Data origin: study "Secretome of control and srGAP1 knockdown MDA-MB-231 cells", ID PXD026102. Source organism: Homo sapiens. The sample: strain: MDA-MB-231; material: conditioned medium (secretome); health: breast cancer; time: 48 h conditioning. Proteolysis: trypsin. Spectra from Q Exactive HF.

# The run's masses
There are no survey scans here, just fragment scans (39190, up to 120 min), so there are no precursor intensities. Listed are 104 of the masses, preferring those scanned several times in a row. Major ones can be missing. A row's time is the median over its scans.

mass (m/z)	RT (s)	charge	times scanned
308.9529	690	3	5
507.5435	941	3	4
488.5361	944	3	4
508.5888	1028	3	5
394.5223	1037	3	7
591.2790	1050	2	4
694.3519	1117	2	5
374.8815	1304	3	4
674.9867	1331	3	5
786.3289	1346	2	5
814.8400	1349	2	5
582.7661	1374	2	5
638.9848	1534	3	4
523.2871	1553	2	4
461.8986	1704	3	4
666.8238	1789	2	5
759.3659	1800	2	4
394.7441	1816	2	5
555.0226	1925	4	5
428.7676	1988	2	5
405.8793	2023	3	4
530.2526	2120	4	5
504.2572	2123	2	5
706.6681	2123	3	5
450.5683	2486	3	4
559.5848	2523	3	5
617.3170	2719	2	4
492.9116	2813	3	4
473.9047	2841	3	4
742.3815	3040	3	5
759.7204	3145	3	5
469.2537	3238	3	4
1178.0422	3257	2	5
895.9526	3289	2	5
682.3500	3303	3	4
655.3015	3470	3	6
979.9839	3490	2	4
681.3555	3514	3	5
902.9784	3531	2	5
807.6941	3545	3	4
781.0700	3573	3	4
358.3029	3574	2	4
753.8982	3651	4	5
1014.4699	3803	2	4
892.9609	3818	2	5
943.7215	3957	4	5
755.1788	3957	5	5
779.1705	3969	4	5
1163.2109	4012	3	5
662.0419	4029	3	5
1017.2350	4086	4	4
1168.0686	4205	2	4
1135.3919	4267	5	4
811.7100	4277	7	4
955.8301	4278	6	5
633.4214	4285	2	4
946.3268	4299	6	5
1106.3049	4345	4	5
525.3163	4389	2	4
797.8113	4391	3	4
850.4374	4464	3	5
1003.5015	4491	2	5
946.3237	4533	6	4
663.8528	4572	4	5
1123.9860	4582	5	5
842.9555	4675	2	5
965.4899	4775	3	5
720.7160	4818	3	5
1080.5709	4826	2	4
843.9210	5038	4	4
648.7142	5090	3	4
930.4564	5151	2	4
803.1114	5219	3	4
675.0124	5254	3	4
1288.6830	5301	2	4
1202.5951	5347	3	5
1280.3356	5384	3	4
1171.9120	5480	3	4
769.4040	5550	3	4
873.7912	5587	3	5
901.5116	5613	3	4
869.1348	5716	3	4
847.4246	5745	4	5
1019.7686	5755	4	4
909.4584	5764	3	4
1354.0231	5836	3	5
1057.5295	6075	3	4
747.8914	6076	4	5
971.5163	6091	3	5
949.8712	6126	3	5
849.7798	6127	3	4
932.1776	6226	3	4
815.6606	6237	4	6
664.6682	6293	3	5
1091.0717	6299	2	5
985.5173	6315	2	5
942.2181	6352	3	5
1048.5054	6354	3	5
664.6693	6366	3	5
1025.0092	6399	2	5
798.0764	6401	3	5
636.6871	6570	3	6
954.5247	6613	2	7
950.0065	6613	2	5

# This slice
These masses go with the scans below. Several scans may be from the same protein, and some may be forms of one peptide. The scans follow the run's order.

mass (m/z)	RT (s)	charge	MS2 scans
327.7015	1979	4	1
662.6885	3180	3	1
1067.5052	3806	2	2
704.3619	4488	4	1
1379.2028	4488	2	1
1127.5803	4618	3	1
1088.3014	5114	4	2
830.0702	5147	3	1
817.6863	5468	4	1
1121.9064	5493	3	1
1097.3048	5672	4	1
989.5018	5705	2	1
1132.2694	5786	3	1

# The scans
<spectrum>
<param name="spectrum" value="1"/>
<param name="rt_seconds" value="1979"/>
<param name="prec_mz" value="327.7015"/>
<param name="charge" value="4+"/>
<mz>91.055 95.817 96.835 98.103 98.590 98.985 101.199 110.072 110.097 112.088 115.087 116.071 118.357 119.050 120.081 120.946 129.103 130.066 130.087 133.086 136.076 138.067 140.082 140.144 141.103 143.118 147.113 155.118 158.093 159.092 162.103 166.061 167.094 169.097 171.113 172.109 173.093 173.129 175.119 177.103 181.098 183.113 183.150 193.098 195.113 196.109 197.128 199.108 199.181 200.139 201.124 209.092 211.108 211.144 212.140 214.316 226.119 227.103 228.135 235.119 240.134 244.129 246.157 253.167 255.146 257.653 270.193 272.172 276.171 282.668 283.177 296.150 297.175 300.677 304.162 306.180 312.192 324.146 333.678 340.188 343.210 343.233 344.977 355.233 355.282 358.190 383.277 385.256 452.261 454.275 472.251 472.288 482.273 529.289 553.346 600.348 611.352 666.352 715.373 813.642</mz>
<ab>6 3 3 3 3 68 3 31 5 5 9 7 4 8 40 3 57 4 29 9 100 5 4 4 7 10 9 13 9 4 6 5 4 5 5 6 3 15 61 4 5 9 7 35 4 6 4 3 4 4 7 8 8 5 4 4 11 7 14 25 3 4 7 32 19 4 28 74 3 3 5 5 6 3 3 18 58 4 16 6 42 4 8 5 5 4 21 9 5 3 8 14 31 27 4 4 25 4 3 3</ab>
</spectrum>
Best match: LRLPLDKEPAR
Probability correct: 99%
Source protein: Plectin (PLEC, Q15149)
Fragment assignments: [(112.09, "R-NH3 immonium"), (158.09, "y_1-NH3"), (172.11, "y_3++"), (175.12, "y_1"), (246.16, "y_2"), (253.17, "b_2-NH3"), (270.19, "b_2"), (300.68, "y_5++"), (343.21, "y_3"), (355.28, "a_3"), (358.19, "y_6++"), (383.28, "b_3"), (472.25, "y_4"), (600.35, "y_5"), (715.37, "y_6")]

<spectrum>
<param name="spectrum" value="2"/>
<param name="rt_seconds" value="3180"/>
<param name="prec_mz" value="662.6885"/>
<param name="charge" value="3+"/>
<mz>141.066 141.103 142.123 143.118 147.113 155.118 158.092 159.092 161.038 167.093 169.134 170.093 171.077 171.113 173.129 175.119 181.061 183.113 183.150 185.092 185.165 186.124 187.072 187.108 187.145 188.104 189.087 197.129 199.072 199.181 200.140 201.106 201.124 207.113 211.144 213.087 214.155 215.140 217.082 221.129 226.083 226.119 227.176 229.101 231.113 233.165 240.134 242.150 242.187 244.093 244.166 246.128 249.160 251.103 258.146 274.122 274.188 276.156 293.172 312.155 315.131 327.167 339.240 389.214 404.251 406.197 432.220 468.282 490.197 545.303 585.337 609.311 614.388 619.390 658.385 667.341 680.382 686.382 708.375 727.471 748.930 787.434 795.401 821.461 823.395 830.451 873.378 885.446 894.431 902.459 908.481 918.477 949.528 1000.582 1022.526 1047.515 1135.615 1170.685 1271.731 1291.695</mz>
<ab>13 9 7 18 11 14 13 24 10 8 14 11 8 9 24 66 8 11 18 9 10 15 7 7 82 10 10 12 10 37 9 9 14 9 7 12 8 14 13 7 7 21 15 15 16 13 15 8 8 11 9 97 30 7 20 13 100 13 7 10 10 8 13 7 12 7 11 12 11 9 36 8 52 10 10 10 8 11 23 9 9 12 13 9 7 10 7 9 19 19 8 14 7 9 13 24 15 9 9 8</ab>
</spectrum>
Best match: C(cam)ITDPQTGLC(cam)LLPLKEK
Probability correct: 99%
Source protein: Plectin (PLEC, Q15149)
Fragment assignments: [(147.11, "y_1"), (246.13, "a_2"), (258.15, "y_2-H2O"), (274.12, "b_2"), (276.16, "y_2"), (404.25, "y_3"), (490.20, "b_4"), (614.39, "y_5"), (727.47, "y_6"), (748.93, "y_13++"), (873.38, "b_8"), (1000.58, "y_8"), (1170.69, "y_10"), (1271.73, "y_11")]
Probable co-eluting peptide: ADMDQFTASISETPVDVR [z=3] - y_1 175.12, b_2 187.07, y_2 274.19, y_3 389.21, y_5 585.34, y_6 686.38, y_8 902.46

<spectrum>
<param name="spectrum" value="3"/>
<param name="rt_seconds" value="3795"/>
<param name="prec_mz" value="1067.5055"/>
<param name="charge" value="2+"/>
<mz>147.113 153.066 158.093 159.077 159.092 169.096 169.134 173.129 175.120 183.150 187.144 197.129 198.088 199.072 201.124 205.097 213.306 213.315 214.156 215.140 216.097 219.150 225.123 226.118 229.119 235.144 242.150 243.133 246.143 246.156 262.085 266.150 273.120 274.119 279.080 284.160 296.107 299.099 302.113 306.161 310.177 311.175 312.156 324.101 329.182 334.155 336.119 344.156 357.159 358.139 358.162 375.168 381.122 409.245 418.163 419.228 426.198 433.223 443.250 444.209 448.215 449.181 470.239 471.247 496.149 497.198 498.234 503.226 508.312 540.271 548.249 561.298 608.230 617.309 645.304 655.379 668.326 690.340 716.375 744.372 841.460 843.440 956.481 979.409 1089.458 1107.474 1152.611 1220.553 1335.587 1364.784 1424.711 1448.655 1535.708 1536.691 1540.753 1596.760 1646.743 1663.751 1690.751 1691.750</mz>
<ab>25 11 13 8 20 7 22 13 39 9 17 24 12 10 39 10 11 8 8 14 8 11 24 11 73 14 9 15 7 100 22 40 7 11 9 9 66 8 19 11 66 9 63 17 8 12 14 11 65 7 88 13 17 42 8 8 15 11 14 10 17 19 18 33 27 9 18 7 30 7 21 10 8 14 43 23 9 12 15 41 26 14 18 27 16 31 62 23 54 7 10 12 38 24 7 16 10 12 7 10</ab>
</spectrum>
Best match: (ac)-SLDIQSLDIQC(cam)EELSDAR
Probability correct: 99%
Source protein: Ribonuclease inhibitor (RNH1, P13489)
Fragment assignments: [(158.09, "y_1-NH3"), (175.12, "y_1"), (215.14, "a_2"), (225.12, "b_2-H2O"), (243.13, "b_2"), (246.16, "y_2"), (329.18, "internal IQS"), (344.16, "y_3-NH3"), (358.16, "b_3"), (443.25, "a_4"), (444.21, "internal DIQS"), (448.22, "y_4"), (471.25, "b_4"), (561.30, "y_5"), (668.33, "b_6-H2O"), (690.34, "y_6"), (979.41, "y_8"), (1089.46, "y_9-H2O"), (1107.47, "y_9"), (1220.55, "y_10"), (1335.59, "y_11"), (1448.66, "y_12"), (1535.71, "y_13"), (1646.74, "y_14-NH3"), (1663.75, "y_14")]

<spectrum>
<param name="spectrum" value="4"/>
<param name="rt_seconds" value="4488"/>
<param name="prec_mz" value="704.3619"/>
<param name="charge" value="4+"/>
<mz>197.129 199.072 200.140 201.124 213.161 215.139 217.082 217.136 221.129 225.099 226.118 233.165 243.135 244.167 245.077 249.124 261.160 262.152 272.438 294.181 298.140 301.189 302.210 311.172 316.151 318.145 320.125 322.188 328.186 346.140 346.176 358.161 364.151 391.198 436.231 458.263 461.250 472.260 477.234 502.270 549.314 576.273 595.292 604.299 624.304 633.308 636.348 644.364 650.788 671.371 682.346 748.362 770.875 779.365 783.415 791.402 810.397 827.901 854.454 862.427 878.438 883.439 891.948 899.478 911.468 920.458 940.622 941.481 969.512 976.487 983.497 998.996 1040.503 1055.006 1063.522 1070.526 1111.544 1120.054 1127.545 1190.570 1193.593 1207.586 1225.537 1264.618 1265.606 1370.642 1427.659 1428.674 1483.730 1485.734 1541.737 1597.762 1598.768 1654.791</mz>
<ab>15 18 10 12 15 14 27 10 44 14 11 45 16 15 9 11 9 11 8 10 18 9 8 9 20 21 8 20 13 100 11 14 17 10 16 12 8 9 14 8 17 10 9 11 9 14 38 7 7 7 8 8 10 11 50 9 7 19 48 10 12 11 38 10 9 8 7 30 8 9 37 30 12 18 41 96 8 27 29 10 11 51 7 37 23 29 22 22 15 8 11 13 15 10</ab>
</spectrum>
Best match: LVDTFLEDVKNLYH(cam)SEAFSINFR
Probability correct: 35%
Other contenders: LVDTFLEDVK(cam)NLYHSEAFSINFR (prob. 15%); none of these (prob. 50%)
These differ only in where the modification sits.
Source protein: Alpha-1-antiproteinase (SERPINA1, P34955, Bos taurus), a common contaminant, if the peptide is right
Fragment assignments for the first candidate: [(213.16, "b_2"), (298.14, "internal VDT-H2O"), (316.15, "internal VDT"), (322.19, "y_2"), (328.19, "b_3"), (346.14, "internal DTF-H2O"), (358.16, "internal LED"), (364.15, "internal DTF"), (391.20, "internal NLY"), (436.23, "y_3"), (477.23, "internal DTFL"), (549.31, "y_4"), (624.30, "y_10-NH3++"), (636.35, "y_5"), (671.37, "b_6-H2O"), (770.88, "y_12++"), (783.42, "y_6"), (827.90, "y_13++"), (854.45, "y_7"), (883.44, "y_14-NH3++"), (891.95, "y_14++"), (941.48, "y_15++"), (983.50, "y_8"), (999.00, "y_16++"), (1055.01, "y_17-NH3++"), (1063.52, "y_17++"), (1070.53, "y_9"), (1111.54, "y_18-NH3++"), (1120.05, "y_18++"), (1193.59, "y_19++"), (1264.62, "y_10"), (1427.66, "y_11"), (1428.67, "y_11 13C"), (1654.79, "y_13")]

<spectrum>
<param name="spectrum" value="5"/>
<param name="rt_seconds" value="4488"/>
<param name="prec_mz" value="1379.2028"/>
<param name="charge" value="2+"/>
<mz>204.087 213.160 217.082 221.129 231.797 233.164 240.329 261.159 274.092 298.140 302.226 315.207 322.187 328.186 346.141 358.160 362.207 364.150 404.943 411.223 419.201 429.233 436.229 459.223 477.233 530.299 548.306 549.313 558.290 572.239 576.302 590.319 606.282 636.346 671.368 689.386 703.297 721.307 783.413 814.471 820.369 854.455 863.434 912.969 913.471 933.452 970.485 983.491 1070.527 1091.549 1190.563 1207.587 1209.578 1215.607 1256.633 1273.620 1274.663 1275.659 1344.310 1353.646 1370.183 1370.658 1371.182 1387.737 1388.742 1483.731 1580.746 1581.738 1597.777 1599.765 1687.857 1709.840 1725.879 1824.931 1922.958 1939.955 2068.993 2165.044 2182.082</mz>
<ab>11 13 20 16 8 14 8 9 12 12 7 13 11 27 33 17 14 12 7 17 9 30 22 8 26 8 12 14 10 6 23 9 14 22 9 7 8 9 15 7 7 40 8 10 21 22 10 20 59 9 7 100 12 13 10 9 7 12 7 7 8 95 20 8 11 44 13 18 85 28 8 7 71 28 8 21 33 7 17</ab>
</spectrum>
Best match: LVDTFLEDVKNLYHSEAFSINFR
Probability correct: 99%
Source protein: Alpha-1-antiproteinase (SERPINA1, P34955, Bos taurus), a common contaminant
Fragment assignments: [(213.16, "b_2"), (217.08, "internal DT"), (233.16, "internal FL-CO"), (261.16, "internal FL"), (322.19, "y_2"), (328.19, "b_3"), (346.14, "internal DTF-H2O"), (358.16, "internal LED"), (362.21, "internal TFL"), (364.15, "internal DTF"), (411.22, "b_4-H2O"), (419.20, "y_3-NH3"), (429.23, "b_4"), (436.23, "y_3"), (477.23, "internal DTFL"), (548.31, "a_5"), (549.31, "y_4"), (558.29, "b_5-H2O"), (576.30, "b_5"), (636.35, "y_5"), (671.37, "b_6-H2O"), (689.39, "b_6"), (783.41, "y_6"), (854.46, "y_7"), (863.43, "y_14++"), (912.97, "y_15++"), (913.47, "y_15++ 13C"), (933.45, "b_8"), (970.49, "y_16++"), (983.49, "y_8"), (1070.53, "y_9"), (1091.55, "y_18++"), (1190.56, "y_10-NH3"), (1207.59, "y_10"), (1215.61, "y_20++"), (1256.63, "b_11-H2O"), (1274.66, "b_11"), (1370.18, "precursor-H2O++"), (1370.66, "y_11"), (1387.74, "b_12"), (1388.74, "b_12 13C"), (1483.73, "y_12"), (1580.75, "y_13-NH3"), (1581.74, "y_13-NH3 13C"), (1597.78, "y_13"), (1687.86, "b_14"), (1725.88, "y_14"), (1824.93, "y_15"), (1922.96, "y_16-NH3"), (1939.96, "y_16"), (2068.99, "y_17"), (2165.04, "y_18-NH3"), (2182.08, "y_18")]

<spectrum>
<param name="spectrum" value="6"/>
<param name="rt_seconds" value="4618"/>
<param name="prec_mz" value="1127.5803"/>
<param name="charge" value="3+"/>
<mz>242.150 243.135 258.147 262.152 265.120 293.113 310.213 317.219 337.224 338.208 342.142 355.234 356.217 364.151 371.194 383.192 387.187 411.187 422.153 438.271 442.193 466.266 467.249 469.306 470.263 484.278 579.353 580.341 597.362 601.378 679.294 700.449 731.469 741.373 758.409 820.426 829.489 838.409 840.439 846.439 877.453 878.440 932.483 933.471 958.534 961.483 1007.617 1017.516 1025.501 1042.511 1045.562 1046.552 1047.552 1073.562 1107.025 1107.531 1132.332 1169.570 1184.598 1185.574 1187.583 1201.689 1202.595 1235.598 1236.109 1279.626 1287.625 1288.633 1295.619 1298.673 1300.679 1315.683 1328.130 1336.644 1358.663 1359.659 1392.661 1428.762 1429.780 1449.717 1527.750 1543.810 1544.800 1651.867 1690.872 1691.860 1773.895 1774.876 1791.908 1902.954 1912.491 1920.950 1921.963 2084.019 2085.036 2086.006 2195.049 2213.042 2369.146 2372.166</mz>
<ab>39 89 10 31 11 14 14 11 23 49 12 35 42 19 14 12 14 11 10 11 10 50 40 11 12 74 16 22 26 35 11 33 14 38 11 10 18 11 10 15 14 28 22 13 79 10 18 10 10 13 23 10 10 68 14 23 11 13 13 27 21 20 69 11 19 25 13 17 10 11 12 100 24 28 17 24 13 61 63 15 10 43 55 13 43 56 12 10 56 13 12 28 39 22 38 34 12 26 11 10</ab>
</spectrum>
Best match: QILEILNSTGVEYETFDILEDEEVRQGLK
Probability correct: 99%
Source protein: Glutaredoxin-3 (GLRX3, O76003)
Fragment assignments: [(242.15, "b_2"), (243.14, "internal LE"), (258.15, "internal TGV"), (265.12, "internal EY-CO"), (293.11, "internal EY"), (317.22, "y_3"), (337.22, "b_3-H2O"), (338.21, "b_3-NH3"), (355.23, "b_3"), (356.22, "internal ILE"), (364.15, "internal TFD"), (387.19, "internal TGVE"), (422.15, "internal EYE"), (466.27, "b_4-H2O"), (467.25, "b_4-NH3"), (470.26, "internal EILN"), (484.28, "b_4"), (579.35, "b_5-H2O"), (580.34, "b_5-NH3"), (597.36, "b_5"), (601.38, "y_5"), (700.45, "y_6"), (829.49, "y_7"), (958.53, "y_8"), (1042.51, "y_17++"), (1073.56, "y_9"), (1107.03, "y_18++"), (1107.53, "y_18++ 13C"), (1184.60, "y_10-H2O"), (1185.57, "y_10-NH3"), (1202.60, "y_10"), (1235.60, "y_21++"), (1236.11, "y_21++ 13C"), (1298.67, "y_11-NH3"), (1315.68, "y_11"), (1392.66, "y_24++"), (1428.76, "y_12"), (1543.81, "y_13"), (1544.80, "y_13 13C"), (1690.87, "b_15"), (1773.90, "y_15-H2O"), (1774.88, "y_15-NH3"), (1791.91, "y_15"), (1902.95, "y_16-H2O"), (1920.95, "y_16"), (1921.96, "y_16 13C"), (2084.02, "y_17"), (2085.04, "y_17 13C"), (2195.05, "y_18-H2O"), (2213.04, "y_18"), (2369.15, "y_20")]

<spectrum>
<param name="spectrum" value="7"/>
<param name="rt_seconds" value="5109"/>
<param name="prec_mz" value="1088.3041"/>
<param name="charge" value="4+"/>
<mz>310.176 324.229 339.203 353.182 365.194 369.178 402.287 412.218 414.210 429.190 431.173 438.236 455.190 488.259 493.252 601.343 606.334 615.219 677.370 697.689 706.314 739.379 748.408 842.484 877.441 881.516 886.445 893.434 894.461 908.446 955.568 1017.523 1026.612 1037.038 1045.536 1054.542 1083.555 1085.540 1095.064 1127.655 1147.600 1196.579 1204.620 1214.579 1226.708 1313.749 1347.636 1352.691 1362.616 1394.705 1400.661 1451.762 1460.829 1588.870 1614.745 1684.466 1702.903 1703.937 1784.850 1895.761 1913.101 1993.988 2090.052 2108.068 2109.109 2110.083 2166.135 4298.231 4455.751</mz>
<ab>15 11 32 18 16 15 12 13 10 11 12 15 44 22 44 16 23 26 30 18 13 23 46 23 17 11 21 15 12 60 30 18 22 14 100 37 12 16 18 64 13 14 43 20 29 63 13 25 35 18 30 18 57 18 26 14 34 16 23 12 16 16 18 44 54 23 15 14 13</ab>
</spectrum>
Best match: (cam)-GHLQIAAC(cam)PNQDPLQGTTGLIPLLGIDVWEHAYYLQYK
Probability correct: 25%
Other contenders: GH(cam)LQIAAC(cam)PNQDPLQGTTGLIPLLGIDVWEHAYYLQYK (prob. 15%); none of these (prob. 60%)
These differ only in where the modification sits.
Source protein: Superoxide dismutase [Mn], mitochondrial (SOD2, P04179), if the peptide is right
Fragment assignments for the first candidate: [(310.18, "y_2"), (324.23, "internal LIP"), (339.20, "internal PLQ"), (365.19, "b_3"), (438.24, "y_3"), (455.19, "internal PNQD"), (493.25, "b_4"), (606.33, "b_5"), (677.37, "b_6"), (748.41, "b_7"), (877.44, "y_6"), (908.45, "b_8"), (1045.54, "y_17-H2O++"), (1054.54, "y_17++"), (1085.54, "y_8"), (1196.58, "y_9-H2O"), (1214.58, "y_9"), (1362.62, "b_12"), (1400.66, "y_10"), (1614.75, "y_12"), (1784.85, "y_14"), (1993.99, "y_16-NH3"), (2090.05, "y_17-H2O"), (2108.07, "y_17"), (2110.08, "y_37-NH3++")]

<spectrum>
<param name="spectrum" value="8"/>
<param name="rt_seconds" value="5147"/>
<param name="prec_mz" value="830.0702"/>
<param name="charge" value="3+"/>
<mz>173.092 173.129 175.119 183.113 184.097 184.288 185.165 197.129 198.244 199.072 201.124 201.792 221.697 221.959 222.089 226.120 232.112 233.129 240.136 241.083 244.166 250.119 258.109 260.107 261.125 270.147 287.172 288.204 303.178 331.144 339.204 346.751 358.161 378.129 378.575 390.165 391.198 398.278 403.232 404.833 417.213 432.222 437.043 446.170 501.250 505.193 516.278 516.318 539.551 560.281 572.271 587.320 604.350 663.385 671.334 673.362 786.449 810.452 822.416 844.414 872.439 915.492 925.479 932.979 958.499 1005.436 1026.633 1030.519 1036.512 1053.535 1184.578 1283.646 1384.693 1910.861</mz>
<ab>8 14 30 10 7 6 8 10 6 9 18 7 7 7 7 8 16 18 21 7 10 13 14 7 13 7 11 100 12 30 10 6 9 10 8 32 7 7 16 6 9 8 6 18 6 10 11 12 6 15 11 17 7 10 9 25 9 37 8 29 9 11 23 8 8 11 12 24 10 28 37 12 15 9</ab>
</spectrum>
Best match: GIC(cam)VADPYEVTVMQDFFIDLR
Probability correct: 99%
Source protein: Complement C3 (C3, Q2UVX4, Bos taurus), a common contaminant
Fragment assignments: [(175.12, "y_1"), (288.20, "y_2"), (331.14, "b_3"), (390.17, "internal PYE"), (403.23, "y_3"), (446.17, "internal C(cam)VAD"), (501.25, "b_5"), (505.19, "internal DPYE"), (516.32, "y_4"), (663.39, "y_5"), (810.45, "y_6"), (925.48, "y_7"), (1005.44, "b_9"), (1036.51, "y_8-NH3"), (1053.54, "y_8"), (1184.58, "y_9"), (1283.65, "y_10"), (1384.69, "y_11")]

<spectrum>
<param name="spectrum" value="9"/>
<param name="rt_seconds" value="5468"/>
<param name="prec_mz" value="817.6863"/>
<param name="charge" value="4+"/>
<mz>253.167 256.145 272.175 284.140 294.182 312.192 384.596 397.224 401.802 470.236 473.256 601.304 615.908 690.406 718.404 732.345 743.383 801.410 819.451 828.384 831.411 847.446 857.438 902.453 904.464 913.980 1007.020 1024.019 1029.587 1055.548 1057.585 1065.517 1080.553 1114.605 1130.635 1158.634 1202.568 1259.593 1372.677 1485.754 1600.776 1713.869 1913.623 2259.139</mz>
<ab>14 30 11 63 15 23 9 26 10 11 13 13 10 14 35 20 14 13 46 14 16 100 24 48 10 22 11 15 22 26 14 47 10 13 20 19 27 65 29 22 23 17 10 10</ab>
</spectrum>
Best match: IRFPGFEPLTPWILDLLGHYAVMNNPTR
Probability correct: 99%
Source protein: Interleukin enhancer-binding factor 2 (ILF2, Q12905)
Fragment assignments: [(253.17, "b_2-NH3"), (256.15, "internal PW-CO"), (284.14, "internal PW"), (294.18, "internal PLT-H2O"), (312.19, "internal PLT"), (397.22, "internal PWI"), (470.24, "y_4-NH3"), (601.30, "y_5"), (690.41, "a_6"), (718.40, "b_6"), (732.35, "y_6"), (743.38, "y_13++"), (819.45, "a_7"), (831.41, "y_7"), (847.45, "b_7"), (857.44, "y_15++"), (902.45, "y_8"), (913.98, "y_16++"), (1007.02, "y_17++"), (1029.59, "a_9"), (1055.55, "y_18++"), (1057.59, "b_9"), (1065.52, "y_9"), (1130.64, "a_10"), (1158.63, "b_10"), (1202.57, "y_10"), (1259.59, "y_11"), (1372.68, "y_12"), (1485.75, "y_13"), (1600.78, "y_14"), (1713.87, "y_15")]

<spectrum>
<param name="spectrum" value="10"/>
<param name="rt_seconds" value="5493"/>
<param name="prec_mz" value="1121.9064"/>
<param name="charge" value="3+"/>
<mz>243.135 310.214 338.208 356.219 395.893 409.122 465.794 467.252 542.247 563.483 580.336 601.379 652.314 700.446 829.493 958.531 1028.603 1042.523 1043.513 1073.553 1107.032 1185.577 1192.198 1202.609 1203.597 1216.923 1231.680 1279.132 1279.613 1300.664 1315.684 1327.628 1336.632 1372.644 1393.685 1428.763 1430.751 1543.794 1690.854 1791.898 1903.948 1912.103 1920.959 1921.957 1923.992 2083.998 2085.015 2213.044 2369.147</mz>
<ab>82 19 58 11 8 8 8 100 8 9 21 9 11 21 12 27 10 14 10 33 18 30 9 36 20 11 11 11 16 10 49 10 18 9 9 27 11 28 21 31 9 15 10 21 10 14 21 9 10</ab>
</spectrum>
Relative to scan 6, this peptide measures about 17.02 Da lighter. Shared peaks include that scan's y_13, y_15, y_16, y_17, y_17++, y_18, y_18++ and y_20. Shifted by that mass: scan 6's b_3 to 338.21, b_4 to 467.25, b_5 to 580.34.
Best match: (pyro)-QILEILNSTGVEYETFDILEDEEVRQGLK
Probability correct: 99%
Source protein: Glutaredoxin-3 (GLRX3, O76003)
Fragment assignments: [(243.14, "internal LE"), (310.21, "a_3"), (338.21, "b_3"), (356.22, "internal ILE"), (467.25, "b_4"), (580.34, "b_5"), (601.38, "y_5"), (700.45, "y_6"), (829.49, "y_7"), (958.53, "y_8"), (1042.52, "y_17++"), (1073.55, "y_9"), (1107.03, "y_18++"), (1185.58, "y_10-NH3"), (1202.61, "y_10"), (1279.13, "y_22++"), (1315.68, "y_11"), (1327.63, "y_23-NH3++"), (1428.76, "y_12"), (1543.79, "y_13"), (1690.85, "y_14"), (1791.90, "y_15"), (1903.95, "y_16-NH3"), (1920.96, "y_16"), (1921.96, "y_16 13C"), (2084.00, "y_17"), (2085.02, "y_17 13C"), (2213.04, "y_18"), (2369.15, "y_20")]

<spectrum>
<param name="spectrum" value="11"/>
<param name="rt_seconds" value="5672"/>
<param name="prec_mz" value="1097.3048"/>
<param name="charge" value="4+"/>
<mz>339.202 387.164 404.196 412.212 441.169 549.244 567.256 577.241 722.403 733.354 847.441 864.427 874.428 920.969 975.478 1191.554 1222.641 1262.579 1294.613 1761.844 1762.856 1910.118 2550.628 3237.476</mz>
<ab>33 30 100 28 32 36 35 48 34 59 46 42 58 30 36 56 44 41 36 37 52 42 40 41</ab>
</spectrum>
Best match: AYSSWPTYPQLYVSGELIGGLDIIKELEASEELDTIC(cam)PK picked at isotope +1
Probability correct: 60%
Other contenders: none of these (prob. 40%)
Source protein: Glutaredoxin-3 (GLRX3, O76003), if the peptide is right
Fragment assignments: [(339.20, "internal PQL"), (387.16, "y_3-NH3"), (404.20, "y_3"), (577.24, "b_5-H2O"), (733.35, "y_6"), (975.48, "y_8"), (1191.55, "y_10"), (1262.58, "y_11"), (1294.61, "b_11"), (1761.84, "y_15"), (1762.86, "y_15 13C")]

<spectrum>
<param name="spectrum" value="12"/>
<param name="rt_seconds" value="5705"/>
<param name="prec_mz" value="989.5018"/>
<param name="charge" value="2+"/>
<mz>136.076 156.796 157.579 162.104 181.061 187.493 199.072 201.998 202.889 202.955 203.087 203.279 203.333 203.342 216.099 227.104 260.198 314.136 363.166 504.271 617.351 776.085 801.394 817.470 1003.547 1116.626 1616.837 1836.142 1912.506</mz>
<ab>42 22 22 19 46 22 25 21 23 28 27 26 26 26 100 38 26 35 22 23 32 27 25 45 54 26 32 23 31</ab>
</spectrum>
Best match: SQFPESWLWTVIEDLK
Probability correct: 99%
Source protein: Complement C3 (C3, Q2UVX4, Bos taurus), a common contaminant
Fragment assignments: [(199.07, "b_2-NH3"), (216.10, "b_2"), (260.20, "y_2"), (314.14, "internal PES"), (363.17, "b_3"), (504.27, "y_4"), (617.35, "y_5"), (817.47, "y_7"), (1003.55, "y_8"), (1116.63, "y_9")]

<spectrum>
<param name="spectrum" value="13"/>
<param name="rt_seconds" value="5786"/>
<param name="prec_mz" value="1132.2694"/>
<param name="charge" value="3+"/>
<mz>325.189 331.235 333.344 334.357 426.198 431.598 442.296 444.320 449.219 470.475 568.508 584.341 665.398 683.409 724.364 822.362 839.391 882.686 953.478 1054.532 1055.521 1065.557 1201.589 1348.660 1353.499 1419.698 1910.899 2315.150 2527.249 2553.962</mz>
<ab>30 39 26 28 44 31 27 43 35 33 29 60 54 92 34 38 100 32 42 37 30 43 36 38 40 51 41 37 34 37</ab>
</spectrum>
Best match: VAATLQVPVNDLNADLIQVAFFTC(cam)SFDLAIK picked at isotope +1
Probability correct: 80%
Other contenders: none of these (prob. 20%)
Source protein: Multiple inositol polyphosphate phosphatase 1 (MINPP1, Q9UNW1), if the peptide is right
Fragment assignments: [(325.19, "b_4-H2O"), (331.24, "y_3"), (426.20, "internal PVND"), (444.32, "y_4"), (584.34, "b_6"), (665.40, "b_7-H2O"), (683.41, "b_7"), (953.48, "y_8"), (1054.53, "y_9"), (1201.59, "y_10"), (1348.66, "y_11"), (1419.70, "y_12")]

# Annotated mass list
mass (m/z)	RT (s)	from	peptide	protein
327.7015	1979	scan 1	LRLPLDKEPAR	PLEC
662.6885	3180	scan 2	C(cam)ITDPQTGLC(cam)LLPLKEK	PLEC
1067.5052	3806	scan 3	(ac)-SLDIQSLDIQC(cam)EELSDAR	RNH1
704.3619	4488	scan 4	LVDTFLEDVKNLYH(cam)SEAFSINFR (only a guess)	SERPINA1 of Bos taurus, a contaminant, if the peptide is right
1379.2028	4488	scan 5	LVDTFLEDVKNLYHSEAFSINFR	SERPINA1 of Bos taurus, a contaminant
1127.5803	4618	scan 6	QILEILNSTGVEYETFDILEDEEVRQGLK	GLRX3
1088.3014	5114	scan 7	(cam)-GHLQIAAC(cam)PNQDPLQGTTGLIPLLGIDVWEHAYYLQYK (only a guess)	SOD2, if the peptide is right
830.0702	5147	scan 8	GIC(cam)VADPYEVTVMQDFFIDLR	C3 of Bos taurus, a contaminant
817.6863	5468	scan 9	IRFPGFEPLTPWILDLLGHYAVMNNPTR	ILF2
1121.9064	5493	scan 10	(pyro)-QILEILNSTGVEYETFDILEDEEVRQGLK	GLRX3
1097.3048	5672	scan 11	AYSSWPTYPQLYVSGELIGGLDIIKELEASEELDTIC(cam)PK picked at isotope +1 (uncertain)	GLRX3, if the peptide is right
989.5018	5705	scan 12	SQFPESWLWTVIEDLK	C3 of Bos taurus, a contaminant
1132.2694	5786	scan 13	VAATLQVPVNDLNADLIQVAFFTC(cam)SFDLAIK picked at isotope +1 (uncertain)	MINPP1, if the peptide is right

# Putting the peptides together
- Scans 1 and 2: 2 peptides of Plectin (PLEC, Q15149). These scans cover residues 1144-1154 and 4245-4261 of its 4684 residues.
- Scans 8 and 12: 2 peptides of Complement C3 (C3, Q2UVX4, Bos taurus), a common contaminant. These scans cover residues 763-778 and 813-833 of its 1661 residues.